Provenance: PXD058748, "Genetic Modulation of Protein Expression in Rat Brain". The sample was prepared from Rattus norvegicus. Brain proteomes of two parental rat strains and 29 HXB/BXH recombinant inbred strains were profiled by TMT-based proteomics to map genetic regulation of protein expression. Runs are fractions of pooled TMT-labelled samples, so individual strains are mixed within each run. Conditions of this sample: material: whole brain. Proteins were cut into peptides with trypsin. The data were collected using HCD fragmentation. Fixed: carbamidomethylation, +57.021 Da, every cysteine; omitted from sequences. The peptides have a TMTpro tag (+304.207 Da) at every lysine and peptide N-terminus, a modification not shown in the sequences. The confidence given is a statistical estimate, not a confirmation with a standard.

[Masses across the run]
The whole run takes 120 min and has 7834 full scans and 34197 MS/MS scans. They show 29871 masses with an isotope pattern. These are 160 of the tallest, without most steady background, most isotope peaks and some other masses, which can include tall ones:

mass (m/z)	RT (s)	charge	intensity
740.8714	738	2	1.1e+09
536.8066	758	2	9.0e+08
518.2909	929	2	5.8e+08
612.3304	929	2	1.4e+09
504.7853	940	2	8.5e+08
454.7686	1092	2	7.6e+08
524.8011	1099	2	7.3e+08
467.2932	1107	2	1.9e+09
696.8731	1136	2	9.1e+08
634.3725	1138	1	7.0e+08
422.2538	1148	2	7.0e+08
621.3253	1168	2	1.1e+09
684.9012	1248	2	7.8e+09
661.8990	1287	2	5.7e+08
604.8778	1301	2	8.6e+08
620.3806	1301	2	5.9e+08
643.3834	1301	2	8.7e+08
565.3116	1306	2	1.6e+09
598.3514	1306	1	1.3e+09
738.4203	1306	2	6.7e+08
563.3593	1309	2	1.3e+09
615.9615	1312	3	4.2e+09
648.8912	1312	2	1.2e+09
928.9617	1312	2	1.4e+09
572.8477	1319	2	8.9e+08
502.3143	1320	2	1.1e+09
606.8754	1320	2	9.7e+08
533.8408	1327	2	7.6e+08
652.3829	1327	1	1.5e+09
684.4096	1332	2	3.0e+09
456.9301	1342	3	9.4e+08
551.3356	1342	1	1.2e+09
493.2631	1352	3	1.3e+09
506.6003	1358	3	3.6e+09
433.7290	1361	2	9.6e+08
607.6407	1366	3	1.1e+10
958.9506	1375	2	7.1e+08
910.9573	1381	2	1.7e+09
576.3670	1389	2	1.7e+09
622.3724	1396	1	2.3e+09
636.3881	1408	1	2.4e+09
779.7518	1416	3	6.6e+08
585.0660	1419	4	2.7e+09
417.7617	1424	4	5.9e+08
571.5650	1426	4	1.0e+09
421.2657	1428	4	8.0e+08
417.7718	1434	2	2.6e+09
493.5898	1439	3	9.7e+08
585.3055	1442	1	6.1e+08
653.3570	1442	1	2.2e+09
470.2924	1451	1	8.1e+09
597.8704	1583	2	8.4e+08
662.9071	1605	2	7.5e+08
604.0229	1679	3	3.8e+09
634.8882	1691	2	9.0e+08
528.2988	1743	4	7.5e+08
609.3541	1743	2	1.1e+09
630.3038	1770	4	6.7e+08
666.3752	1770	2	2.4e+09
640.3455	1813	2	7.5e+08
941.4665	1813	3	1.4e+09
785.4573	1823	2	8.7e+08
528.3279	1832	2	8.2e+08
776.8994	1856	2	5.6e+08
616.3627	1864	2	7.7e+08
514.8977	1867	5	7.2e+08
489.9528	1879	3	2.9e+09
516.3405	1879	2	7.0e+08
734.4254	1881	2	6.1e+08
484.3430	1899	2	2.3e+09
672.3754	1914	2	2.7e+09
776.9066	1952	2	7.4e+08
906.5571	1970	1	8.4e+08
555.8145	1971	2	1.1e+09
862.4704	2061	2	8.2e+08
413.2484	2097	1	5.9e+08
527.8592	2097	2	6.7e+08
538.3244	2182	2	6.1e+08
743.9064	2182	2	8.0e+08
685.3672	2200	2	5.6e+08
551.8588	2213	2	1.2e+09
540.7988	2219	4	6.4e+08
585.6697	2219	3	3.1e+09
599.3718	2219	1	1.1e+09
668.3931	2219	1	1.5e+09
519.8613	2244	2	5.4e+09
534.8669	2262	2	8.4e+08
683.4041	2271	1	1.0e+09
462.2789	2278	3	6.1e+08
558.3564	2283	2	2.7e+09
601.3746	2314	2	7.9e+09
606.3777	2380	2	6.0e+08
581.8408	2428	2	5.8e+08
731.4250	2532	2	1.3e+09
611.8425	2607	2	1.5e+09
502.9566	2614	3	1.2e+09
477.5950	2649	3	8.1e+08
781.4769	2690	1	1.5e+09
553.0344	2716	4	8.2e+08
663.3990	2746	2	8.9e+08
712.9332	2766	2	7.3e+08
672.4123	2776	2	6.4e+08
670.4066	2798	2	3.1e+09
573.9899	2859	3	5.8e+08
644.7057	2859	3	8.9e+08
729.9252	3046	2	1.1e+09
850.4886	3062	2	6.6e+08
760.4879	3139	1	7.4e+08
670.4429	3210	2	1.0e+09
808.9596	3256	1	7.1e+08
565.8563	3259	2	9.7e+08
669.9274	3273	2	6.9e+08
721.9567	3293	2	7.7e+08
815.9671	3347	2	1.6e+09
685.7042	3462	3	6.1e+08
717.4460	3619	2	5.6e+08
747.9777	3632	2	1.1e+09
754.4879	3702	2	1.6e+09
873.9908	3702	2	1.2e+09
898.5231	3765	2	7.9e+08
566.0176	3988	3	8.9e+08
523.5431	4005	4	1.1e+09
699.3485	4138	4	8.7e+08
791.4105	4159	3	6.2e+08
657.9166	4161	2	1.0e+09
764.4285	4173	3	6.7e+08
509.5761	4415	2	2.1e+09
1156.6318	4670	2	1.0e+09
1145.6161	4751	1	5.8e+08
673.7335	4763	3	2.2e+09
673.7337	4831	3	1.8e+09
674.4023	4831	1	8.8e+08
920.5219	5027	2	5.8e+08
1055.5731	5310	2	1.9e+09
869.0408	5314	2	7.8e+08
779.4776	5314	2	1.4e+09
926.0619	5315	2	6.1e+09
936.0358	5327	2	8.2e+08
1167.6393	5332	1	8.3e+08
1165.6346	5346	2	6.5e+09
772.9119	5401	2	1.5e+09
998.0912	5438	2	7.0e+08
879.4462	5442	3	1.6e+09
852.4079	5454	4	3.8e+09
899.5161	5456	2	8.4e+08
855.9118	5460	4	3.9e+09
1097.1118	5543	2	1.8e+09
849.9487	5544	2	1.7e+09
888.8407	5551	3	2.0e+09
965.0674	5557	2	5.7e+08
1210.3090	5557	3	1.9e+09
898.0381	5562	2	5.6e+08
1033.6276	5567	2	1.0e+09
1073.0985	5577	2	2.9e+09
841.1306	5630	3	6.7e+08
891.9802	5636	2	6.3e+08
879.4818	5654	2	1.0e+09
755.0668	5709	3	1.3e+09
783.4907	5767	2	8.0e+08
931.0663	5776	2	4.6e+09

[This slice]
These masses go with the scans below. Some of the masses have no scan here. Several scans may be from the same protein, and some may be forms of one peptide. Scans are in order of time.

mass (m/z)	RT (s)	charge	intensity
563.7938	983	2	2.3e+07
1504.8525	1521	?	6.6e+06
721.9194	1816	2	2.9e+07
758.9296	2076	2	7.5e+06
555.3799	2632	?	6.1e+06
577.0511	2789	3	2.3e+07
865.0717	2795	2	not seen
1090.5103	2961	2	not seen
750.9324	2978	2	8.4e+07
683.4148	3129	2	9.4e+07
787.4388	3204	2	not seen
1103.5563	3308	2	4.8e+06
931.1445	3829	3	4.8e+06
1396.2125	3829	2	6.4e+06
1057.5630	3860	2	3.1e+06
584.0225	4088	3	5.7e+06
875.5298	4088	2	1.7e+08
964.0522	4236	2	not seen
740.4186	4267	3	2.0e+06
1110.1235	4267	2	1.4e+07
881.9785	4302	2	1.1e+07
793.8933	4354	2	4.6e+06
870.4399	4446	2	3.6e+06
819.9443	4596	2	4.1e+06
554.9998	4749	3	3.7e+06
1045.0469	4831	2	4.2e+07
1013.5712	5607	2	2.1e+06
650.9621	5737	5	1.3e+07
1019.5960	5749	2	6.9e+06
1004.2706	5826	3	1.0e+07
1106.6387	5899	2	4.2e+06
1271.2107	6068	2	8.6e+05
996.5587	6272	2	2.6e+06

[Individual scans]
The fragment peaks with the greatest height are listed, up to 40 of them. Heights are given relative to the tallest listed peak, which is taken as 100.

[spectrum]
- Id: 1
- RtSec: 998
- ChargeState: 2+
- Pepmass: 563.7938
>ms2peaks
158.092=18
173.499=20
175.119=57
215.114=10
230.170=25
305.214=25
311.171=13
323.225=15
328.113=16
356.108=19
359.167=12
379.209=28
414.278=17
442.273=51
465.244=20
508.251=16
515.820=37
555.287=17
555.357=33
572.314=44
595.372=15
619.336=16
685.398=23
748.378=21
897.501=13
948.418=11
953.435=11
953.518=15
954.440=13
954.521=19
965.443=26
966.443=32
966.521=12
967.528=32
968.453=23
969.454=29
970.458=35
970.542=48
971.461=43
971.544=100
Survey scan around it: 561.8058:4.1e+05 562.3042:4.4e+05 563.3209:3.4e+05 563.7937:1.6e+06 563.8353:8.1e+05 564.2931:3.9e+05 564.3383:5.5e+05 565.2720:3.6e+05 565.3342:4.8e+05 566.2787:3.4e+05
Likeliest peptide: QGEEFGR, 95%
Source protein: Adenylate kinase 5 (Ak5, A0A8I6GL77)
Assignments: 175.119 (y1 +R) | 379.209 (y3 +FG) | 508.251 (y4 +E) | 619.336 (b3 +QGE) | 748.378 (b4 +E) | 158.092 (y1-17) | 215.114 (y2-17) | 305.214 (whole tag)

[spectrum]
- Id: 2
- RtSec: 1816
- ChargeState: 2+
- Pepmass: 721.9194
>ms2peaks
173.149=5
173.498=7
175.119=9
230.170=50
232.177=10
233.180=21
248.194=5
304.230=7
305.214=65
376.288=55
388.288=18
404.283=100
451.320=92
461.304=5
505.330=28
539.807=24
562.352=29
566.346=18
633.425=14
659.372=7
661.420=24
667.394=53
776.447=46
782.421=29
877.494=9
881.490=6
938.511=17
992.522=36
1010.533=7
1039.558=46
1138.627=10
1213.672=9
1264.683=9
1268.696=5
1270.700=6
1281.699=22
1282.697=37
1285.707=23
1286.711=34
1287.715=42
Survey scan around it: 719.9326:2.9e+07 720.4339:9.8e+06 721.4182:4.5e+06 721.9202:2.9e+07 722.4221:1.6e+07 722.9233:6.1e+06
Likeliest peptide: VTGVDTDK, 99%
Source protein: Pyruvate dehydrogenase phosphatase regulatory subunit, mitochondrial (Pdpr, A0A8I5ZQQ3)
Assignments: 451.320 (y1 +K) | 566.346 (y2 +D) | 667.394 (y3 +T) | 782.421 (y4 +D) | 881.490 (y5 +V) | 938.511 (y6 +G) | 1039.558 (y7 +T) | 404.283 (b1 +V) | 505.330 (b2 +T) | 562.352 (b3 +G) | 661.420 (b4 +V) | 776.447 (b5 +D) | 877.494 (b6 +T) | 992.522 (b7 +D) | 376.288 (a1) | 633.425 (a4) | 305.214 (whole tag)

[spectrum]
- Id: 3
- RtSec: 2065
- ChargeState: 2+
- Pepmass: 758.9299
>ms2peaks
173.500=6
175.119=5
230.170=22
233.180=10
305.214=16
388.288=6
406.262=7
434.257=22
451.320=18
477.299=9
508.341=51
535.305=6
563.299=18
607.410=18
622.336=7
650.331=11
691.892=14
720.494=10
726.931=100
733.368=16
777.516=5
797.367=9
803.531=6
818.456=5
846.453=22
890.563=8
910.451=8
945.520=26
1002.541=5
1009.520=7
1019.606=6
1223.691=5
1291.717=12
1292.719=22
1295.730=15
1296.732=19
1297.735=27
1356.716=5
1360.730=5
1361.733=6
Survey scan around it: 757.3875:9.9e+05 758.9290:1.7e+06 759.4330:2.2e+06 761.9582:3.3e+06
Likeliest peptide: EESM[+15.9949]LVGK, 99%
Source protein: G protein-regulated inducer of neurite outgrowth 1 (Gprin1, A0A8I6AJM0)
Assignments: 451.320 (y1 +K) | 508.341 (y2 +G) | 607.410 (y3 +V) | 720.494 (y4 +L) | 434.257 (b1 +E) | 563.299 (b2 +E) | 650.331 (b3 +S) | 797.367 (b4 +M[+15.9949]) | 910.451 (b5 +L) | 1009.520 (b6 +V) | 803.531 (y5-64) | 890.563 (y6-64) | 1019.606 (y7-64) | 733.368 (b4-64) | 846.453 (b5-64) | 945.520 (b6-64) | 1002.541 (b7-64) | 406.262 (a1) | 535.305 (a2) | 622.336 (a3) | 726.931 (prec-64^2) | 305.214 (whole tag)

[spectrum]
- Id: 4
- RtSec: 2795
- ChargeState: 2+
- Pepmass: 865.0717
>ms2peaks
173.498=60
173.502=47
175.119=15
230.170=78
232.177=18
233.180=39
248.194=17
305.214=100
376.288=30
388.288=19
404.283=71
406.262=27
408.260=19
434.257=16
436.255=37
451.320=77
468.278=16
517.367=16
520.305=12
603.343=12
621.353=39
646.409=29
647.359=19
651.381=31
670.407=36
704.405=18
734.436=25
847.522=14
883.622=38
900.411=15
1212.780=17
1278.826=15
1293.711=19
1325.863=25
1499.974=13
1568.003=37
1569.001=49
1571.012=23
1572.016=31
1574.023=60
Likeliest peptide: VIETVKK, 98%
Source protein: Hydroxyacylglutathione hydrolase, mitochondrial (Hagh, O35952)
Assignments: 451.320 (y1 +K) | 883.622 (y2 +K) | 1212.780 (y5 +ETV) | 1325.863 (y6 +I) | 404.283 (b1 +V) | 517.367 (b2 +I) | 646.409 (b3 +E) | 1278.826 (b6 +TVK) | 376.288 (a1) | 305.214 (whole tag)

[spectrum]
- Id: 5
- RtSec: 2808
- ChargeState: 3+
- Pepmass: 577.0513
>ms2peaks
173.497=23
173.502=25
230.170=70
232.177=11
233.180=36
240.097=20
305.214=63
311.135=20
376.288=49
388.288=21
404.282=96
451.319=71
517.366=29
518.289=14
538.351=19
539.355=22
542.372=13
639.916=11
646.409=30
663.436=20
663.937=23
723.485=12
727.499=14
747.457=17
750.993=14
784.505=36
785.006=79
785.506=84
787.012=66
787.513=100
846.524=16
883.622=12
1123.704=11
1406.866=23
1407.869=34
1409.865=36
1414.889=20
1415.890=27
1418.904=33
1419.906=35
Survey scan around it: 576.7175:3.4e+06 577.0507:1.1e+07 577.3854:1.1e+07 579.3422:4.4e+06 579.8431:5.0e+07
Same neutral mass as scan 4, at another charge and at about the same time. The peaks in common include scan 4's b1, b2, b3, y1 and y2.
Likeliest peptide: VIETVKK, 99%
Source protein: Hydroxyacylglutathione hydrolase, mitochondrial (Hagh, O35952)
Assignments: 451.319 (y1 +K) | 883.622 (y2 +K) | 542.372 (y4^2 +TV) | 663.436 (y6^2 +IE) | 404.282 (b1 +V) | 517.366 (b2 +I) | 646.409 (b3 +E) | 747.457 (b4 +T) | 846.524 (b5 +V) | 639.916 (b6^2 +K) | 376.288 (a1) | 305.214 (whole tag) | 663.937 (y6^2 13C)

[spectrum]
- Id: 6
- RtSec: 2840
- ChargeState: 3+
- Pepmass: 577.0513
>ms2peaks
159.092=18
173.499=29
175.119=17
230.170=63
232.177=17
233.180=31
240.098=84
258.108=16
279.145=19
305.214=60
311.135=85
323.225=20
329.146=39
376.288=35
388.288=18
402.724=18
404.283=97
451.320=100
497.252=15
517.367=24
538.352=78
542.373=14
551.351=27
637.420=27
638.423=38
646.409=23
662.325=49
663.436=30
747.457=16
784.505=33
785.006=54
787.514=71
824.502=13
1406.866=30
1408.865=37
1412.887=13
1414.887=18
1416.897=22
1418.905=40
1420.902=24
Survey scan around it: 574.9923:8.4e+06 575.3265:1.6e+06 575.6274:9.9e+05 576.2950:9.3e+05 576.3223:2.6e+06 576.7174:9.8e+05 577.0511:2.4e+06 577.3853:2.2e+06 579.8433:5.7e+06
Likeliest peptide: VLELKSK, 60%; or VIETVKK, 20%
The evidence is split between these peptides.
Assignments (top candidate): 451.320 (y1 +K) | 538.352 (y2 +S) | 542.373 (y4^2 +LK) | 663.436 (y6^2 +LE) | 404.283 (b1 +V) | 517.367 (b2 +L) | 646.409 (b3 +E) | 376.288 (a1) | 305.214 (whole tag)

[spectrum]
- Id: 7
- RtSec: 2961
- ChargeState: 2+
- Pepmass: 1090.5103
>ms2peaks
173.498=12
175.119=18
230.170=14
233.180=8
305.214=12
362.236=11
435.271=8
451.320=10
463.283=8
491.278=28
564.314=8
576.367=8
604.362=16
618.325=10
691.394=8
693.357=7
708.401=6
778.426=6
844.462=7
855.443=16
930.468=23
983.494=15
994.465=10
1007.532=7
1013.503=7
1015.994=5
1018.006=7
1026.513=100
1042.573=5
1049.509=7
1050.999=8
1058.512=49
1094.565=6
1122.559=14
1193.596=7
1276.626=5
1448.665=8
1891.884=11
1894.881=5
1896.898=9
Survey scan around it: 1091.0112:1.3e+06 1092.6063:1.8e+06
Likeliest peptide: GEISSTQDAM[+15.9949]M[+15.9949]EEIFR, 99%
Source protein: Bleomycin hydrolase (Blmh, P70645)
Assignments: 175.119 (y1 +R) | 435.271 (y3 +IF) | 564.314 (y4 +E) | 693.357 (y5 +E) | 362.236 (b1 +G) | 491.278 (b2 +E) | 604.362 (b3 +I) | 691.394 (b4 +S) | 778.426 (b5 +S) | 1007.532 (b7 +TQ) | 1122.559 (b8 +D) | 1193.596 (b9 +A) | 994.465 (y8-64) | 1276.626 (b10-64) | 463.283 (a2) | 576.367 (a3) | 1094.565 (a8) | 1058.512 (prec-64^2) | 305.214 (whole tag)

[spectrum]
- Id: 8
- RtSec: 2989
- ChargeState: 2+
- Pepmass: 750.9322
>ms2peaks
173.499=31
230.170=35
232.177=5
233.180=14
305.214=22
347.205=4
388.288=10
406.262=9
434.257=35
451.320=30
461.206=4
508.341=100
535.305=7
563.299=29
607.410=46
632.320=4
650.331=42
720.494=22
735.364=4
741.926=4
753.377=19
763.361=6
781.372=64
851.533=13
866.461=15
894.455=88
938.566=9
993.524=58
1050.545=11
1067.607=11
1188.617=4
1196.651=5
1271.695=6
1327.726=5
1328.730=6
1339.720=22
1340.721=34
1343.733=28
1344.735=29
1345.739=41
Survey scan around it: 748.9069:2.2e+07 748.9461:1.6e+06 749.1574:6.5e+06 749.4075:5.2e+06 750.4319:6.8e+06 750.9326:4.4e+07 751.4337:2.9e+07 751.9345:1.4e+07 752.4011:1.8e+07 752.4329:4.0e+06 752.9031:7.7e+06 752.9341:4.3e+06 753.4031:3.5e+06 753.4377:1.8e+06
Relative to scan 3, the neutral mass is about 16.00 Da lighter. Recurring here: scan 3's b1, b2, b3, y1, y2, y3 and y4. Moved by the same mass: that scan's b4 to 781.372, b5 to 894.455, b6 to 993.524.
Likeliest peptide: EESMLVGK, 99%
Source protein: G protein-regulated inducer of neurite outgrowth 1 (Gprin1, A0A8I6AJM0)
Assignments: 451.320 (y1 +K) | 508.341 (y2 +G) | 607.410 (y3 +V) | 720.494 (y4 +L) | 851.533 (y5 +M) | 938.566 (y6 +S) | 1067.607 (y7 +E) | 434.257 (b1 +E) | 563.299 (b2 +E) | 650.331 (b3 +S) | 781.372 (b4 +M) | 894.455 (b5 +L) | 993.524 (b6 +V) | 1050.545 (b7 +G) | 632.320 (b3-18) | 763.361 (b4-18) | 406.262 (a1) | 535.305 (a2) | 753.377 (a4) | 866.461 (a5) | 741.926 (prec-18^2) | 461.206 (int. ESML) | 305.214 (whole tag)

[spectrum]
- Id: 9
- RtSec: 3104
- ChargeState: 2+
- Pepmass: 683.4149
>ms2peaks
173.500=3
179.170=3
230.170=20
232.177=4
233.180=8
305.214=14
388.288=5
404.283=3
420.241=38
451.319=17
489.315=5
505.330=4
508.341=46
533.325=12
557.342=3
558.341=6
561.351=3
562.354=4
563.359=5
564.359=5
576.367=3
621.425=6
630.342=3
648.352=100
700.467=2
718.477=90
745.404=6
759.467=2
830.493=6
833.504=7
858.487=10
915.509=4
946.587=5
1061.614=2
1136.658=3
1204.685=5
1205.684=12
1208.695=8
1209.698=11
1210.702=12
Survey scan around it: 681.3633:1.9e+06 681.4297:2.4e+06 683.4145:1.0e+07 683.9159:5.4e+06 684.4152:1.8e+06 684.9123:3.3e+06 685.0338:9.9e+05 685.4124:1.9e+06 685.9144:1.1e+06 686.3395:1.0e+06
Likeliest peptide: DLDPIGK, 99%
Source protein: Programmed cell death 6-interacting protein (Pdcd6ip, Q9QZA2)
Assignments: 451.319 (y1 +K) | 508.341 (y2 +G) | 621.425 (y3 +I) | 718.477 (y4 +P) | 833.504 (y5 +D) | 946.587 (y6 +L) | 420.241 (b1 +D) | 533.325 (b2 +L) | 648.352 (b3 +D) | 745.404 (b4 +P) | 858.487 (b5 +I) | 915.509 (b6 +G) | 700.467 (y4-18) | 630.342 (b3-18) | 505.330 (a2) | 830.493 (a5) | 305.214 (whole tag)

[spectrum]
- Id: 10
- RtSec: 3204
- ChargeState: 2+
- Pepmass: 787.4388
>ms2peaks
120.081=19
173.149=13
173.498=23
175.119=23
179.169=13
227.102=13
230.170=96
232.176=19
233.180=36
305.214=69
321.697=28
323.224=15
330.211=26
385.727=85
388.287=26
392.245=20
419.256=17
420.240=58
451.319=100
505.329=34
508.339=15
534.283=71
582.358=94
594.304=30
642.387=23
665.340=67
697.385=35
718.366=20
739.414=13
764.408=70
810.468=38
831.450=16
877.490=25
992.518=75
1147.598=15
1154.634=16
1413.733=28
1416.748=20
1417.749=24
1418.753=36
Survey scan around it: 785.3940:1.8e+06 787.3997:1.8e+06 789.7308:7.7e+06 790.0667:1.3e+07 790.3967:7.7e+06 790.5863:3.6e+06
Likeliest peptide: DSSAVLDMK, 99%
Source protein: Diphthine methyltransferase (Dph7, D4A1S8)
Assignments: 451.319 (y1 +K) | 582.358 (y2 +M) | 697.385 (y3 +D) | 810.468 (y4 +L) | 1154.634 (y8) | 420.240 (b1 +D) | 594.304 (b3 +SS) | 665.340 (b4 +A) | 764.408 (b5 +V) | 877.490 (b6 +L) | 992.518 (b7 +D) | 392.245 (a1) | 305.214 (whole tag)

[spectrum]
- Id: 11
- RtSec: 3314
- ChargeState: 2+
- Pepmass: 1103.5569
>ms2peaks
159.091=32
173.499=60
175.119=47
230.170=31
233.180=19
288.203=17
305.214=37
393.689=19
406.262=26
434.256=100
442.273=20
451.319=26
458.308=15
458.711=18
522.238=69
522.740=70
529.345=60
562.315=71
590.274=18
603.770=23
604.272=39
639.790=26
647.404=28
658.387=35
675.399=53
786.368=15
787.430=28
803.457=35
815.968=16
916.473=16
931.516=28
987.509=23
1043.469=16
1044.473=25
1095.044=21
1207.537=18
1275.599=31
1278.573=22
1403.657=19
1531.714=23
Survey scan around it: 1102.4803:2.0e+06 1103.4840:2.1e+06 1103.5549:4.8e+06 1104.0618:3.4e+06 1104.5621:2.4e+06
Likeliest peptide: EQLQQCQAEEEAGLLR, 99%
Source protein: Serine/threonine-protein kinase TAO2 (Taok2, Q9JLS3)
Assignments: 175.119 (y1 +R) | 288.203 (y2 +L) | 458.308 (y4 +GL) | 529.345 (y5 +A) | 658.387 (y6 +E) | 787.430 (y7 +E) | 916.473 (y8 +E) | 987.509 (y9 +A) | 1275.599 (y11 +CQ) | 1403.657 (y12 +Q) | 1531.714 (y13 +Q) | 434.256 (b1 +E) | 562.315 (b2 +Q) | 675.399 (b3 +L) | 803.457 (b4 +Q) | 931.516 (b5 +Q) | 406.262 (a1) | 647.404 (a3) | 1095.044 (prec-17^2) | 305.214 (whole tag)

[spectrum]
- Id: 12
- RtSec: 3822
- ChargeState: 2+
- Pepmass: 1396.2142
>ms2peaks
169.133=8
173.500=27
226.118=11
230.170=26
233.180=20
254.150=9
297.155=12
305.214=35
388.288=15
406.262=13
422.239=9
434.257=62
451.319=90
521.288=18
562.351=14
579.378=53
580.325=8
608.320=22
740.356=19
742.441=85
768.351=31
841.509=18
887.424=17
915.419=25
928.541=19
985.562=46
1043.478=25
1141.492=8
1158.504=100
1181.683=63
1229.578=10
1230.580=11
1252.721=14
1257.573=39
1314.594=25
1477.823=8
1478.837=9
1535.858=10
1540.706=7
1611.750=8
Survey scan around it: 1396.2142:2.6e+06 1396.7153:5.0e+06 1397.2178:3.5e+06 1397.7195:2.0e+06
Likeliest peptide: ESSCFQDVGPQAPVGSVYQK, 99%
Source protein: Drebrin-like protein (Dbnl, Q9JHL4)
Assignments: 451.319 (y1 +K) | 579.378 (y2 +Q) | 742.441 (y3 +Y) | 841.509 (y4 +V) | 928.541 (y5 +S) | 985.562 (y6 +G) | 1181.683 (y8 +PV) | 1252.721 (y9 +A) | 1477.823 (y11 +PQ) | 434.257 (b1 +E) | 521.288 (b2 +S) | 608.320 (b3 +S) | 768.351 (b4 +C) | 915.419 (b5 +F) | 1043.478 (b6 +Q) | 1158.504 (b7 +D) | 1257.573 (b8 +V) | 1314.594 (b9 +G) | 562.351 (y2-17) | 406.262 (a1) | 580.325 (a3) | 740.356 (a4) | 887.424 (a5) | 1229.578 (a8) | 226.118 (int. PQ) | 254.150 (int. VGP) | 297.155 (int. PQA) | 305.214 (whole tag) | 1230.580 (a8 13C) | 1478.837 (y11 13C)

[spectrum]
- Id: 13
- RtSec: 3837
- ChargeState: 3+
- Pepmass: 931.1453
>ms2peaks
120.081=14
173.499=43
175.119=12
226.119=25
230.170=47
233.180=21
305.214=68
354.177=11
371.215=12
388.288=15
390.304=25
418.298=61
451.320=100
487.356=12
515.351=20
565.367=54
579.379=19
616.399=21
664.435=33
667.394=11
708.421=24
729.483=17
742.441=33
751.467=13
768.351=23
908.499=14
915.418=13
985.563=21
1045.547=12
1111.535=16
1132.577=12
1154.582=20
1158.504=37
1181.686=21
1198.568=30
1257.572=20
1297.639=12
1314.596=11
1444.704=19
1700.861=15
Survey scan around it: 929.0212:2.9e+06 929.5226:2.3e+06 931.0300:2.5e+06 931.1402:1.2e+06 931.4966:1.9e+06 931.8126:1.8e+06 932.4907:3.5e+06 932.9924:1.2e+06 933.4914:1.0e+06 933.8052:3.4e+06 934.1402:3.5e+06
The same neutral mass as scan 12, at another charge and at about the same time. Shared peaks include that scan's b7, b8, b9, y1, y2, y3, y6 and y8.
Likeliest peptide: ESSCFQDVGPQAPVGSVYQK, 99%
Source protein: Drebrin-like protein (Dbnl, Q9JHL4)
Assignments: 451.320 (y1 +K) | 579.379 (y2 +Q) | 742.441 (y3 +Y) | 985.563 (y6 +GSV) | 1181.686 (y8 +PV) | 768.351 (b4) | 915.418 (b5 +F) | 1158.504 (b7 +QD) | 1257.572 (b8 +V) | 1314.596 (b9 +G) | 354.177 (int. GPQA) | 120.081 (imm(F)) | 305.214 (whole tag)

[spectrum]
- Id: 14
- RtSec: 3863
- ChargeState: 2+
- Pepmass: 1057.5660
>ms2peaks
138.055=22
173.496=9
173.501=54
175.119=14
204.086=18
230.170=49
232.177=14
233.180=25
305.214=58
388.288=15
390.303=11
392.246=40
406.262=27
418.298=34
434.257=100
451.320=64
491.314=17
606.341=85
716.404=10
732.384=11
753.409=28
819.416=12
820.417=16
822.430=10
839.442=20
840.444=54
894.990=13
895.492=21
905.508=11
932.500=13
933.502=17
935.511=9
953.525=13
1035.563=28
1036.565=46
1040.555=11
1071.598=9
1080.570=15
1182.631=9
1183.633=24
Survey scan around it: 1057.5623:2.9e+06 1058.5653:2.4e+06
Likeliest peptide: EPSNSIFPVGSEDK, 99%
Source protein: Contactin-3 (Cntn3, Q62682)
Assignments: 451.320 (y1 +K) | 839.442 (y5) | 1035.563 (y7 +PV) | 1182.631 (y8 +F) | 434.257 (b1 +E) | 732.384 (b4 +PSN) | 819.416 (b5 +S) | 932.500 (b6 +I) | 406.262 (a1) | 305.214 (whole tag)

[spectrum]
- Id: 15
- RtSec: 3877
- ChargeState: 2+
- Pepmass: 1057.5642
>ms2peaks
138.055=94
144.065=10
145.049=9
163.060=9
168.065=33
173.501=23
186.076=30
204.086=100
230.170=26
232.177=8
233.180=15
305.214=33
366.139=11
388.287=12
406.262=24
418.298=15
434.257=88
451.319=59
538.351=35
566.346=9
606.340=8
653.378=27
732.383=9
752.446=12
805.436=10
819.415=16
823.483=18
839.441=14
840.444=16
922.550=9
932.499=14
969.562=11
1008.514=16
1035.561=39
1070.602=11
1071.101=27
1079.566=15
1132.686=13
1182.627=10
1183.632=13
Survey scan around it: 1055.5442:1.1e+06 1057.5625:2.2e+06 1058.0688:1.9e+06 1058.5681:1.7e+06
Same precursor as scan 14 and at about the same time. Recurring here: that scan's b1, b4, b5, b6, y1, y5, y7 and y8.
Likeliest peptide: EPSNSIFPVGSEDK, 98%
Source protein: Contactin-3 (Cntn3, Q62682)
Assignments: 451.319 (y1 +K) | 566.346 (y2 +D) | 839.441 (y5 +GSE) | 1035.561 (y7 +PV) | 1182.627 (y8 +F) | 434.257 (b1 +E) | 732.383 (b4 +PSN) | 819.415 (b5 +S) | 932.499 (b6 +I) | 1079.566 (b7 +F) | 406.262 (a1) | 305.214 (whole tag) | 1183.632 (y8 13C)

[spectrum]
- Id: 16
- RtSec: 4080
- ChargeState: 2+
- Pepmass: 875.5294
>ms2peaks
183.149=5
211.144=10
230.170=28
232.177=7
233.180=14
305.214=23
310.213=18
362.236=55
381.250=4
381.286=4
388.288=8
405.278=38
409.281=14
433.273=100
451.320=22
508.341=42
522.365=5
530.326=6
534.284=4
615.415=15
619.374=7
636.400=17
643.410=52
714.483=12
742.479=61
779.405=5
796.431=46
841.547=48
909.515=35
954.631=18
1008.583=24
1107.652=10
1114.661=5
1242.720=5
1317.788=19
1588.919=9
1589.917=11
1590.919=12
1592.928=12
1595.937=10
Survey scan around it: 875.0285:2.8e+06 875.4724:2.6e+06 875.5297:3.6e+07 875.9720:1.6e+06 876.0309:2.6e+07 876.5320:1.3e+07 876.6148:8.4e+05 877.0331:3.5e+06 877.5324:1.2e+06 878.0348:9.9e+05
Likeliest peptide: GAPLVVICQGK, 99%
Source protein: Dihydropyrimidinase-related protein 3 (Dpysl3, Q62952)
Assignments: 451.320 (y1 +K) | 508.341 (y2 +G) | 636.400 (y3 +Q) | 796.431 (y4 +C) | 909.515 (y5 +I) | 1008.583 (y6 +V) | 1107.652 (y7 +V) | 1317.788 (y9 +PL) | 362.236 (b1 +G) | 433.273 (b2 +A) | 530.326 (b3 +P) | 643.410 (b4 +L) | 742.479 (b5 +V) | 841.547 (b6 +V) | 954.631 (b7 +I) | 1114.661 (b8 +C) | 1242.720 (b9 +Q) | 619.374 (y3-17) | 779.405 (y4-17) | 405.278 (a2) | 615.415 (a4) | 714.483 (a5) | 183.149 (int. PL-28) | 211.144 (int. PL) | 310.213 (int. PLV) | 381.250 (int. APLV) | 409.281 (int. PLVV) | 522.365 (int. PLVVI) | 305.214 (whole tag)

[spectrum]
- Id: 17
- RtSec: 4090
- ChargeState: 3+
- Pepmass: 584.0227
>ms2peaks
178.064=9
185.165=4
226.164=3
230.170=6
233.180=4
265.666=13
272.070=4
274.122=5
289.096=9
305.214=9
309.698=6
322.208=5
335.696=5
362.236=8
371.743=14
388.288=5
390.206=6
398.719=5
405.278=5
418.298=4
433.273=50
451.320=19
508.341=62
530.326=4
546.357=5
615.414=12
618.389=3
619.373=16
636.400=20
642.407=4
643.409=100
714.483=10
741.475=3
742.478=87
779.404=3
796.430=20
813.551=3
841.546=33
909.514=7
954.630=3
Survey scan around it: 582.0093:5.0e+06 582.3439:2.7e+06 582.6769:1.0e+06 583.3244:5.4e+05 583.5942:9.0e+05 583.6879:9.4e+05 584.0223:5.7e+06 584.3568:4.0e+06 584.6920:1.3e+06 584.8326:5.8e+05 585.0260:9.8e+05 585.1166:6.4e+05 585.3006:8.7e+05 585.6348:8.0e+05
The same neutral mass as scan 16, at another charge and at about the same time. Recurring here: that scan's b5, b6, b7, y1, y2, y3, y4 and y5.
Likeliest peptide: GAPLVVICQGK, 99%
Source protein: Dihydropyrimidinase-related protein 3 (Dpysl3, Q62952)
Assignments: 451.320 (y1 +K) | 226.164 (y1^2) | 508.341 (y2 +G) | 636.400 (y3 +Q) | 796.430 (y4 +C) | 398.719 (y4^2) | 909.514 (y5 +I) | 362.236 (b1 +G) | 433.273 (b2 +A) | 530.326 (b3 +P) | 643.409 (b4 +L) | 742.478 (b5 +V) | 841.546 (b6 +V) | 954.630 (b7 +I) | 618.389 (y3-18) | 619.373 (y3-17) | 779.404 (y4-17) | 390.206 (y4-17^2) | 405.278 (a2) | 615.414 (a4) | 714.483 (a5) | 813.551 (a6) | 274.122 (int. IC) | 289.096 (int. CQ) | 305.214 (whole tag)

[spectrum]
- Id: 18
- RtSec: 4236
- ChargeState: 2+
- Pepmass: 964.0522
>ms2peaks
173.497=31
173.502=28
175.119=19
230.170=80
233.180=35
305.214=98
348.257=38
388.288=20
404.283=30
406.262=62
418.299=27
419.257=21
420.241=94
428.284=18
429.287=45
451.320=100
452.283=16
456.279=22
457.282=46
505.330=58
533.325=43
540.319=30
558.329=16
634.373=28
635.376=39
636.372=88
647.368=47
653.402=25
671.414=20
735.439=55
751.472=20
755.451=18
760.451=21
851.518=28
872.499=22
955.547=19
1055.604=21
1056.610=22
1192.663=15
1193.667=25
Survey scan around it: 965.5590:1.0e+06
Likeliest peptide: TVMVHGFTLGEK, 99%
Source protein: Isoleucine--tRNA ligase, mitochondrial (Iars2, A0A0G2K261)
Assignments: 451.320 (y1 +K) | 851.518 (y5) | 1055.604 (y7 +GF) | 1192.663 (y8 +H) | 406.262 (b1 +T) | 505.330 (b2 +V) | 636.372 (b3 +M) | 735.439 (b4 +V) | 872.499 (b5 +H) | 955.547 (prec-17^2) | 305.214 (whole tag) | 1056.610 (y7 13C)

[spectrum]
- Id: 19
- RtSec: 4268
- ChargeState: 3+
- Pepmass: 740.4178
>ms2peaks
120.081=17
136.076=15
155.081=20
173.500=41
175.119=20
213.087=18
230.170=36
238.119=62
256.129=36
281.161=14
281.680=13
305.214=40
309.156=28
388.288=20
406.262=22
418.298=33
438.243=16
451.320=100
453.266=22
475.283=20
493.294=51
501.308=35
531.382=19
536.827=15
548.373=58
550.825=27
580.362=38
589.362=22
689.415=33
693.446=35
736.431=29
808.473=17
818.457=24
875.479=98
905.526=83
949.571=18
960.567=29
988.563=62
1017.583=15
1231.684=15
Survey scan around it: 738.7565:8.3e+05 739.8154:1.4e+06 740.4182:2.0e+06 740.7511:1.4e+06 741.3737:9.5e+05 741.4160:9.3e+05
Likeliest peptide: TSPVEGLPGTAPDLEK, 99%
Source protein: Plasma membrane calcium-transporting ATPase 2 (Atp2b2, P11506)
Assignments: 451.320 (y1 +K) | 580.362 (y2 +E) | 693.446 (y3 +L) | 808.473 (y4 +D) | 905.526 (y5 +P) | 453.266 (y5^2) | 1231.684 (y9) | 406.262 (b1 +T) | 493.294 (b2 +S) | 689.415 (b4 +PV) | 818.457 (b5 +E) | 875.479 (b6 +G) | 988.563 (b7 +L) | 281.680 (y2-18^2) | 475.283 (b2-18) | 960.567 (a7) | 155.081 (int. PG) | 213.087 (int. PD) | 238.119 (int. PGT-18) | 256.129 (int. PGT) | 305.214 (whole tag)

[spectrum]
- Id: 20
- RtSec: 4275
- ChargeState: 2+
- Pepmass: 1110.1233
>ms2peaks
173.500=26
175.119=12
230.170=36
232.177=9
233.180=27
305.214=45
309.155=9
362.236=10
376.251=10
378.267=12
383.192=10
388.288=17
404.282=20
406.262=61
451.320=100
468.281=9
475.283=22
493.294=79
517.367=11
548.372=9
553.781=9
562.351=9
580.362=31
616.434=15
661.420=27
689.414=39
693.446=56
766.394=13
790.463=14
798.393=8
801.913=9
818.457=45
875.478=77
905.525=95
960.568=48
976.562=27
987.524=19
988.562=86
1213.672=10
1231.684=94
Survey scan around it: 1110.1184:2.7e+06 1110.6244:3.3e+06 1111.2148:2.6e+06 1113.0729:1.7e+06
The same neutral mass as scan 19, in a different charge state and at about the same time. Shared peaks include that scan's b5, b6, b7, y1, y2, y3, y5 and y9.
Likeliest peptide: TSPVEGLPGTAPDLEK, 99%
Source protein: Plasma membrane calcium-transporting ATPase 2 (Atp2b2, P11506)
Assignments: 451.320 (y1 +K) | 580.362 (y2 +E) | 693.446 (y3 +L) | 905.525 (y5 +PD) | 976.562 (y6 +A) | 1231.684 (y9 +PGT) | 406.262 (b1 +T) | 493.294 (b2 +S) | 689.414 (b4 +PV) | 818.457 (b5 +E) | 875.478 (b6 +G) | 988.562 (b7 +L) | 790.463 (y4-18) | 1213.672 (y9-18) | 475.283 (b2-18) | 378.267 (a1) | 562.351 (a3) | 661.420 (a4) | 960.568 (a7) | 383.192 (int. PVEG) | 305.214 (whole tag)

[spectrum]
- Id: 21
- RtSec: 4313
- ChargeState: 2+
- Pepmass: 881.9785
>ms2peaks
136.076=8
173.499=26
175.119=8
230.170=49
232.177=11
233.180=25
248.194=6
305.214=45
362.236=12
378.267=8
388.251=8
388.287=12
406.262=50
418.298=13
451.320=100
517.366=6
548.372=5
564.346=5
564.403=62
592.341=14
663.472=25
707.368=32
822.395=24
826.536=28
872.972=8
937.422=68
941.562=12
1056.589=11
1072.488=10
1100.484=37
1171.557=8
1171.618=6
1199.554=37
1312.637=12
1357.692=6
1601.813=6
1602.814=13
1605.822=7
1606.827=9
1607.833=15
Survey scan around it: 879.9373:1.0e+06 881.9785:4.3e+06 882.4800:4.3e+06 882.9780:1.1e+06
Likeliest peptide: TWDDDYVLK, 99%
Source protein: E3 ubiquitin-protein ligase (Hectd1, D3ZLS5)
Assignments: 451.320 (y1 +K) | 564.403 (y2 +L) | 663.472 (y3 +V) | 826.536 (y4 +Y) | 941.562 (y5 +D) | 1056.589 (y6 +D) | 1171.618 (y7 +D) | 1357.692 (y8 +W) | 406.262 (b1 +T) | 592.341 (b2 +W) | 707.368 (b3 +D) | 822.395 (b4 +D) | 937.422 (b5 +D) | 1100.484 (b6 +Y) | 1199.554 (b7 +V) | 1312.637 (b8 +L) | 378.267 (a1) | 564.346 (a2) | 1072.488 (a6) | 1171.557 (a7) | 872.972 (prec-18^2) | 136.076 (imm(Y)) | 305.214 (whole tag)

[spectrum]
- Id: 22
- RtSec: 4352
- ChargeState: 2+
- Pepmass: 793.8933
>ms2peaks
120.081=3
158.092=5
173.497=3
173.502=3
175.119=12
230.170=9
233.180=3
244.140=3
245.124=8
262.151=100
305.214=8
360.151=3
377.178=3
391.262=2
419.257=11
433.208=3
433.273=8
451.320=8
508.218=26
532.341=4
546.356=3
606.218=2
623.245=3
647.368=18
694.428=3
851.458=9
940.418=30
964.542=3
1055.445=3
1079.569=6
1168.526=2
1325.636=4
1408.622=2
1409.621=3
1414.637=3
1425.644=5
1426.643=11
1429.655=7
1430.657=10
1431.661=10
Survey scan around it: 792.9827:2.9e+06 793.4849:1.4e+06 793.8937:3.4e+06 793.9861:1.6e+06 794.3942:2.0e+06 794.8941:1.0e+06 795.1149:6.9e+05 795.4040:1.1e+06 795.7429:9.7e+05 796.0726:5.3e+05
Likeliest peptide: NLDFGIDMDSR, 99%
Source protein: ATP-binding cassette sub-family F member 1 (Abcf1, Q6MG08)
Assignments: 175.119 (y1 +R) | 262.151 (y2 +S) | 377.178 (y3 +D) | 508.218 (y4 +M) | 623.245 (y5 +D) | 940.418 (y8 +FGI) | 1055.445 (y9 +D) | 1168.526 (y10 +L) | 419.257 (b1 +N) | 532.341 (b2 +L) | 647.368 (b3 +D) | 851.458 (b5 +FG) | 964.542 (b6 +I) | 1079.569 (b7 +D) | 1325.636 (b9 +MD) | 158.092 (y1-17) | 244.140 (y2-18) | 245.124 (y2-17) | 360.151 (y3-17) | 606.218 (y5-17) | 391.262 (a1) | 433.208 (int. LDFG) | 120.081 (imm(F)) | 305.214 (whole tag)

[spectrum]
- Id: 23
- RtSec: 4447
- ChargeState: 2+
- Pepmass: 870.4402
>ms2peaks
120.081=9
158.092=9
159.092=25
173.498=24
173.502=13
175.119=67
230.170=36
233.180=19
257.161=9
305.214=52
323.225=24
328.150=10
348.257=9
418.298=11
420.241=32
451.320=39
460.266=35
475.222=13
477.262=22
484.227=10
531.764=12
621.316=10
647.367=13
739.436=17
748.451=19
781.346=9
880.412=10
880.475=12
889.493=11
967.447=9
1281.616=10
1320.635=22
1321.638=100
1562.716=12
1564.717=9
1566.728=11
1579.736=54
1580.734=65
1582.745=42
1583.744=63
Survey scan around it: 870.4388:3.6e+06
Likeliest peptide: DGSGCVSLAEWVR, 99%
Source protein: Diacylglycerol kinase alpha (Dgka, P51556)
Assignments: 175.119 (y1 +R) | 460.266 (y3 +WV) | 1320.635 (y12) | 420.241 (b1 +D) | 477.262 (b2 +G) | 621.316 (b4 +SG) | 781.346 (b5 +C) | 880.412 (b6 +V) | 967.447 (b7 +S) | 158.092 (y1-17) | 257.161 (y2-17) | 159.092 (imm(W)) | 305.214 (whole tag)

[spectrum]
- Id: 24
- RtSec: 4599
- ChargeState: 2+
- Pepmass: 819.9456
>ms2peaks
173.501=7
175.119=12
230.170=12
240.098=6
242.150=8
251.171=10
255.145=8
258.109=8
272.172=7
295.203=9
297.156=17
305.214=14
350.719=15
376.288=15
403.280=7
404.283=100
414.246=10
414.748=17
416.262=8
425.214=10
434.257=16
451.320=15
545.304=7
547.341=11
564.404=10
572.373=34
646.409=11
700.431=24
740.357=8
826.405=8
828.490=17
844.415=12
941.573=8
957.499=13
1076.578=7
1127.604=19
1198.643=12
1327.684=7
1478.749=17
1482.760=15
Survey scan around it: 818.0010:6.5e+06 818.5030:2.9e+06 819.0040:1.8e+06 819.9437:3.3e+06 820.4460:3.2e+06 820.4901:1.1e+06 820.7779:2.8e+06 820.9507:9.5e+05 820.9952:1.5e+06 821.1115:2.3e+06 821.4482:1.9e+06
Likeliest peptide: ECIYILEAAPR, 90%
Source protein: Neuropilin and tolloid-like protein 2 (Neto2, C6K2K4)
Assignments: 175.119 (y1 +R) | 272.172 (y2 +P) | 414.246 (y4 +AA) | 434.257 (b1 +E) | 255.145 (y2-17) | 305.214 (whole tag)

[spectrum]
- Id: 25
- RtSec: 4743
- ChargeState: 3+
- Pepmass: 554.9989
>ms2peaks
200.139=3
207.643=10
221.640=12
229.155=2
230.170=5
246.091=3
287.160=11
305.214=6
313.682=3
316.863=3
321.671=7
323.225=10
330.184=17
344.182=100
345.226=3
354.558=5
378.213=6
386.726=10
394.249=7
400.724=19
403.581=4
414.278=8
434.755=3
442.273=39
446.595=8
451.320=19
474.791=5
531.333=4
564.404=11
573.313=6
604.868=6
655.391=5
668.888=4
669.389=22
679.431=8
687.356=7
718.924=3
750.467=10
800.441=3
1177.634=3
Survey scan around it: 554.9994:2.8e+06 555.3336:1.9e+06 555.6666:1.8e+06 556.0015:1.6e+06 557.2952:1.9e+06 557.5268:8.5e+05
Likeliest peptide: HMNLLADLK, 99%
Source protein: 3',5'-cyclic-AMP phosphodiesterase 4D (Pde4d, P14270)
Assignments: 451.320 (y1 +K) | 564.404 (y2 +L) | 679.431 (y3 +D) | 750.467 (y4 +A) | 442.273 (b1 +H) | 221.640 (b1^2) | 573.313 (b2 +M) | 287.160 (b2^2) | 687.356 (b3 +N) | 344.182 (b3^2) | 800.441 (b4 +L) | 400.724 (b4^2) | 414.278 (a1) | 246.091 (int. MN) | 305.214 (whole tag)

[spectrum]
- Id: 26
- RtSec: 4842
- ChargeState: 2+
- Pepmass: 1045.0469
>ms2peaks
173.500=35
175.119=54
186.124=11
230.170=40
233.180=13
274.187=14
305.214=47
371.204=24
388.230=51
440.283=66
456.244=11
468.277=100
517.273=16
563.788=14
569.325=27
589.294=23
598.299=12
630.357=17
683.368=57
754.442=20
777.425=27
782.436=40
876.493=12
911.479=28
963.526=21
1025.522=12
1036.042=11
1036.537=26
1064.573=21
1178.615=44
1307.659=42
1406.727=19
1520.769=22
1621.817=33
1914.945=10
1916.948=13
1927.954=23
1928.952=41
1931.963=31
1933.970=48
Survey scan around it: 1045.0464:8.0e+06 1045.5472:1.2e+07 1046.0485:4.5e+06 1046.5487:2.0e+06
Likeliest peptide: YTNVENTSVFLENVR, 99%
Source protein: Calcium uptake protein 3, mitochondrial (Micu3, A0A8I6A2H6)
Assignments: 175.119 (y1 +R) | 274.187 (y2 +V) | 388.230 (y3 +N) | 517.273 (y4 +E) | 630.357 (y5 +L) | 777.425 (y6 +F) | 876.493 (y7 +V) | 963.526 (y8 +S) | 1064.573 (y9 +T) | 1178.615 (y10 +N) | 1307.659 (y11 +E) | 1406.727 (y12 +V) | 1520.769 (y13 +N) | 1621.817 (y14 +T) | 468.277 (b1 +Y) | 569.325 (b2 +T) | 683.368 (b3 +N) | 782.436 (b4 +V) | 911.479 (b5 +E) | 1025.522 (b6 +N) | 371.204 (y3-17) | 440.283 (a1) | 754.442 (a4) | 1036.042 (prec-18^2) | 1036.537 (prec-17^2) | 456.244 (int. LENV) | 305.214 (whole tag)

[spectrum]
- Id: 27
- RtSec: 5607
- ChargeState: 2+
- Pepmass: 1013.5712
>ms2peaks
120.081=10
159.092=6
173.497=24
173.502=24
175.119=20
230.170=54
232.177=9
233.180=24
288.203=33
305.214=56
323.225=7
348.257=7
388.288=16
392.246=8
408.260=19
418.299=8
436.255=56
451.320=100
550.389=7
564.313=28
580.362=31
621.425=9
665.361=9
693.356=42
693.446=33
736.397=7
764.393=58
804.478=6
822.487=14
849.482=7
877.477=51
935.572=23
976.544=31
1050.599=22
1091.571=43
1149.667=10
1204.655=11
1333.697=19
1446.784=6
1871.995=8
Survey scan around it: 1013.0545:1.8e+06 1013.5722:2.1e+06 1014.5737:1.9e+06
Likeliest peptide: MQEALVDLELEK, 99%
Source protein: Mitotic arrest deficient 1 like 1 (Mad1l1, A0A8I6A596)
Assignments: 451.320 (y1 +K) | 580.362 (y2 +E) | 693.446 (y3 +L) | 822.487 (y4 +E) | 935.572 (y5 +L) | 1050.599 (y6 +D) | 1149.667 (y7 +V) | 436.255 (b1 +M) | 564.313 (b2 +Q) | 693.356 (b3 +E) | 764.393 (b4 +A) | 877.477 (b5 +L) | 976.544 (b6 +V) | 1091.571 (b7 +D) | 1204.655 (b8 +L) | 1333.697 (b9 +E) | 1446.784 (b10 +L) | 804.478 (y4-18) | 408.260 (a1) | 665.361 (a3) | 736.397 (a4) | 849.482 (a5) | 305.214 (whole tag)

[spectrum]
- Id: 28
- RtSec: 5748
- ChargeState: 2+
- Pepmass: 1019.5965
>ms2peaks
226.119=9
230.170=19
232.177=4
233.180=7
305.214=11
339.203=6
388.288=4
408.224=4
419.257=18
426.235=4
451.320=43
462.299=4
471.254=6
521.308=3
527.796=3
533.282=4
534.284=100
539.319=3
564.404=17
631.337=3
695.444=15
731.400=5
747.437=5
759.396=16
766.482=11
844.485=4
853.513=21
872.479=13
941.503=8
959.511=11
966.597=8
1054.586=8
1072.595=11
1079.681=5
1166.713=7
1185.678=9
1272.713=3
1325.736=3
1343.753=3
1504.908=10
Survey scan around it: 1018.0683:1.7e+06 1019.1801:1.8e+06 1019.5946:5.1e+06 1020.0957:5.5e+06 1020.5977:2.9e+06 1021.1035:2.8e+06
Likeliest peptide: NDPQLSLISAMIK, 99%
Source protein: RCG55706 (Stam, A0A0G2K9W6)
Assignments: 451.320 (y1 +K) | 564.404 (y2 +I) | 695.444 (y3 +M) | 766.482 (y4 +A) | 853.513 (y5 +S) | 966.597 (y6 +I) | 1079.681 (y7 +L) | 1166.713 (y8 +S) | 1504.908 (y11 +PQL) | 419.257 (b1 +N) | 534.284 (b2 +D) | 631.337 (b3 +P) | 759.396 (b4 +Q) | 872.479 (b5 +L) | 959.511 (b6 +S) | 1072.595 (b7 +L) | 1185.678 (b8 +I) | 1272.713 (b9 +S) | 1343.753 (b10 +A) | 941.503 (b6-18) | 1054.586 (b7-18) | 1325.736 (b10-18) | 731.400 (a4) | 844.485 (a5) | 226.119 (int. PQ) | 339.203 (int. PQL) | 426.235 (int. PQLS) | 539.319 (int. PQLSL) | 305.214 (whole tag)

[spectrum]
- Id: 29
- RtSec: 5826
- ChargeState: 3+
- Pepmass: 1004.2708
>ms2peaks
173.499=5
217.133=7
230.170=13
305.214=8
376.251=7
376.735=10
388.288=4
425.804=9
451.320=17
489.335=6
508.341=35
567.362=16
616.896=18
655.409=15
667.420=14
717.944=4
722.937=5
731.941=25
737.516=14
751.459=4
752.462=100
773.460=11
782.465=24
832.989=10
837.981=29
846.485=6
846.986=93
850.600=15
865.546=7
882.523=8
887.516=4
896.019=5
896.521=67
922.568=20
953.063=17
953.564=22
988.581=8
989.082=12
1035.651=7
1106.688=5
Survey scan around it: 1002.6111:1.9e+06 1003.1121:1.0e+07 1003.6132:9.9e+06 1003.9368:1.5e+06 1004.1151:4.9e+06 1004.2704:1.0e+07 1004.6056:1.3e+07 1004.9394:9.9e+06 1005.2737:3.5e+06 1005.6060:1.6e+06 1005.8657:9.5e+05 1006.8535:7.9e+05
Likeliest peptide: KLPGEVTETEVIALGLPFGK, 99%
Source protein: Polypyrimidine tract-binding protein 2 (Ptbp2, Q66H20)
Assignments: 451.320 (y1 +K) | 508.341 (y2 +G) | 655.409 (y3 +F) | 752.462 (y4 +P) | 376.735 (y4^2) | 865.546 (y5 +L) | 922.568 (y6 +G) | 1035.651 (y7 +L) | 1106.688 (y8 +A) | 737.516 (b1 +K) | 850.600 (b2 +L) | 425.804 (b2^2) | 567.362 (b5^2 +PGE) | 616.896 (b6^2 +V) | 667.420 (b7^2 +T) | 731.941 (b8^2 +E) | 782.465 (b9^2 +T) | 846.986 (b10^2 +E) | 896.521 (b11^2 +V) | 953.063 (b12^2 +I) | 988.581 (b13^2 +A) | 722.937 (b8-18^2) | 773.460 (b9-18^2) | 837.981 (b10-18^2) | 887.516 (b11-18^2) | 305.214 (whole tag) | 953.564 (b12^2 13C) | 989.082 (b13^2 13C)

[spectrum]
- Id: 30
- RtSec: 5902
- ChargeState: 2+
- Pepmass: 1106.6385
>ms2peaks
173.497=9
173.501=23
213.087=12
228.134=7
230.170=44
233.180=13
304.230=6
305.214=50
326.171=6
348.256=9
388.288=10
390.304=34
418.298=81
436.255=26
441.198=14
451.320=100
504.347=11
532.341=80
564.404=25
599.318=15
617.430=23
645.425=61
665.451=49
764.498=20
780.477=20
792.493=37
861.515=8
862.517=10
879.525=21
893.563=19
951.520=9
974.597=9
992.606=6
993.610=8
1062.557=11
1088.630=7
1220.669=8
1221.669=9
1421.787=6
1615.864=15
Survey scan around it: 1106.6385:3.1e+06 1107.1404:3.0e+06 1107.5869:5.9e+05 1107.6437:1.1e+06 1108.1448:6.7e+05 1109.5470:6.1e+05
Likeliest peptide: LNLFSLDPDIDTLK, 99%
Source protein: Dedicator of cytokinesis 10 (Dock10, A0ABK0KZN9)
Assignments: 451.320 (y1 +K) | 564.404 (y2 +L) | 665.451 (y3 +T) | 780.477 (y4 +D) | 893.563 (y5 +I) | 1220.669 (y8 +DPD) | 418.298 (b1 +L) | 532.341 (b2 +N) | 645.425 (b3 +L) | 792.493 (b4 +F) | 879.525 (b5 +S) | 992.606 (b6 +L) | 861.515 (b5-18) | 974.597 (b6-18) | 390.304 (a1) | 504.347 (a2) | 617.430 (a3) | 764.498 (a4) | 213.087 (int. DP) | 228.134 (int. NL) | 326.171 (int. LDP) | 441.198 (int. LDPD) | 305.214 (whole tag) | 1221.669 (y8 13C)

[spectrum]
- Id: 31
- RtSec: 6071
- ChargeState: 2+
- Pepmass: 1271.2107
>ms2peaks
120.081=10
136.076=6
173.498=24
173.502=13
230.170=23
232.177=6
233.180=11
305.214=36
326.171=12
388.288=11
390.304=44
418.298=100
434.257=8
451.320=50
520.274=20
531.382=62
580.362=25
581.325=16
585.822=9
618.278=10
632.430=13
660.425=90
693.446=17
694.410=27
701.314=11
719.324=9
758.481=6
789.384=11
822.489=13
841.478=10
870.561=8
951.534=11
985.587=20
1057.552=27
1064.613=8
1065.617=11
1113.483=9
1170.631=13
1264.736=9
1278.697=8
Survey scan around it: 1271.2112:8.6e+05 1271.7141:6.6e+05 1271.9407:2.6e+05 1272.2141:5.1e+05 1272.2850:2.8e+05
Likeliest peptide: LLEPLDYETVIEELEK, 99%
Source protein: Dedicator of cytokinesis 10 (Dock10, A0ABK0KZN9)
Assignments: 451.320 (y1 +K) | 580.362 (y2 +E) | 693.446 (y3 +L) | 822.489 (y4 +E) | 951.534 (y5 +E) | 1064.613 (y6 +I) | 1264.736 (y8 +TV) | 418.298 (b1 +L) | 531.382 (b2 +L) | 660.425 (b3 +E) | 870.561 (b5 +PL) | 985.587 (b6 +D) | 390.304 (a1) | 632.430 (a3) | 326.171 (int. PLD) | 618.278 (int. PLDYE) | 719.324 (int. PLDYET) | 136.076 (imm(Y)) | 305.214 (whole tag)

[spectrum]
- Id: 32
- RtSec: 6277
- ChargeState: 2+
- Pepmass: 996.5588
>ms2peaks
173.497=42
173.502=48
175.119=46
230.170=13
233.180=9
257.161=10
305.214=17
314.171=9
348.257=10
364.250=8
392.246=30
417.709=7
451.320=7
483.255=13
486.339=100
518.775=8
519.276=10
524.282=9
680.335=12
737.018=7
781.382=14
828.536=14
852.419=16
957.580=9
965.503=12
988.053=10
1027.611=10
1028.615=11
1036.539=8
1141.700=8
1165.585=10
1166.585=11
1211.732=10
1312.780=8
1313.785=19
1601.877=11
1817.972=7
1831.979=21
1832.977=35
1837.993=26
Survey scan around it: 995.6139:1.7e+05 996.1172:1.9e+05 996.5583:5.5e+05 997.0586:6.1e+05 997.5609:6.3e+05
Likeliest peptide: SCQTALAEILDVLVR, 99%
Source protein: Isoleucine--tRNA ligase, mitochondrial (Iars2, A0A0G2K261)
Assignments: 175.119 (y1 +R) | 486.339 (y4 +VLV) | 1027.611 (y9) | 1211.732 (y11 +AL) | 1312.780 (y12 +T) | 392.246 (b1 +S) | 680.335 (b3 +CQ) | 781.382 (b4 +T) | 852.419 (b5 +A) | 965.503 (b6 +L) | 1036.539 (b7 +A) | 1165.585 (b8 +E) | 257.161 (y2-17) | 364.250 (a1) | 524.282 (a2) | 988.053 (prec-17^2) | 314.171 (int. LAE) | 305.214 (whole tag) | 1028.615 (y9 13C) | 1166.585 (b8 13C)

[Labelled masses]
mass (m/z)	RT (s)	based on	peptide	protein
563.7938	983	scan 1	QGEEFGR	Ak5
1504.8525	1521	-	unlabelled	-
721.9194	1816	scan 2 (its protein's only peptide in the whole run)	VTGVDTDK	Pdpr (rests on one peptide)
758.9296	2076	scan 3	EESM[+15.9949]LVGK	Gprin1
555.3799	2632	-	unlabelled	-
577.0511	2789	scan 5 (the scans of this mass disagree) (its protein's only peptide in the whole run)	VIETVKK	Hagh (rests on one peptide)
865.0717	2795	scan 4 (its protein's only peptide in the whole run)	VIETVKK	Hagh (rests on one peptide)
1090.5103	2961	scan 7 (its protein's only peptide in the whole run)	GEISSTQDAM[+15.9949]M[+15.9949]EEIFR	Blmh (rests on one peptide)
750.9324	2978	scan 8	EESMLVGK	Gprin1
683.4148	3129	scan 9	DLDPIGK	Pdcd6ip
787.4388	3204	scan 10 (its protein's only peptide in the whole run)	DSSAVLDMK	Dph7 (rests on one peptide)
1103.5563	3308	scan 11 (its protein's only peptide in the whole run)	EQLQQCQAEEEAGLLR	Taok2 (rests on one peptide)
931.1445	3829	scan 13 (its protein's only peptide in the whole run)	ESSCFQDVGPQAPVGSVYQK	Dbnl (rests on one peptide)
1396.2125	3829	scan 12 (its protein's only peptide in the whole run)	ESSCFQDVGPQAPVGSVYQK	Dbnl (rests on one peptide)
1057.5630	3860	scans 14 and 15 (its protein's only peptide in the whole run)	EPSNSIFPVGSEDK	Cntn3 (rests on one peptide)
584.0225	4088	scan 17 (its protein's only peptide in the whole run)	GAPLVVICQGK	Dpysl3 (rests on one peptide)
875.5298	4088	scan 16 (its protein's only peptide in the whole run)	GAPLVVICQGK	Dpysl3 (rests on one peptide)
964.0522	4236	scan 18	TVMVHGFTLGEK	Iars2
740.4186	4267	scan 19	TSPVEGLPGTAPDLEK	Atp2b2
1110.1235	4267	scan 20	TSPVEGLPGTAPDLEK	Atp2b2
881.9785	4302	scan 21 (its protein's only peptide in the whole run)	TWDDDYVLK	Hectd1 (rests on one peptide)
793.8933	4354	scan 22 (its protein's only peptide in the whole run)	NLDFGIDMDSR	Abcf1 (rests on one peptide)
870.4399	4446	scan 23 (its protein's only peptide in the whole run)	DGSGCVSLAEWVR	Dgka (rests on one peptide)
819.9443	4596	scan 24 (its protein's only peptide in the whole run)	ECIYILEAAPR	Neto2 (rests on one peptide)
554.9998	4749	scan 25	HMNLLADLK	Pde4d
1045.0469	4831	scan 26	YTNVENTSVFLENVR	Micu3
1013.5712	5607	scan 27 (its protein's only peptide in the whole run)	MQEALVDLELEK	Mad1l1 (rests on one peptide)
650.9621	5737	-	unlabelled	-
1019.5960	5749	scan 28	NDPQLSLISAMIK	Stam
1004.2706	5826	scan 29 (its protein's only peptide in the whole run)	KLPGEVTETEVIALGLPFGK	Ptbp2 (rests on one peptide)
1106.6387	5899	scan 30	LNLFSLDPDIDTLK	Dock10
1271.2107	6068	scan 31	LLEPLDYETVIEELEK	Dock10
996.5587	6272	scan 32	SCQTALAEILDVLVR	Iars2

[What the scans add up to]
- Scans 18 and 32: 2 peptides of Isoleucine--tRNA ligase, mitochondrial (Iars2, A0A0G2K261). These scans cover residues 650-661 and 818-832 of its 986 residues.
- Scans 30 and 31: 2 peptides of Dedicator of cytokinesis 10 (Dock10, A0ABK0KZN9). These scans cover residues 60-75 and 370-383 of its 2209 residues.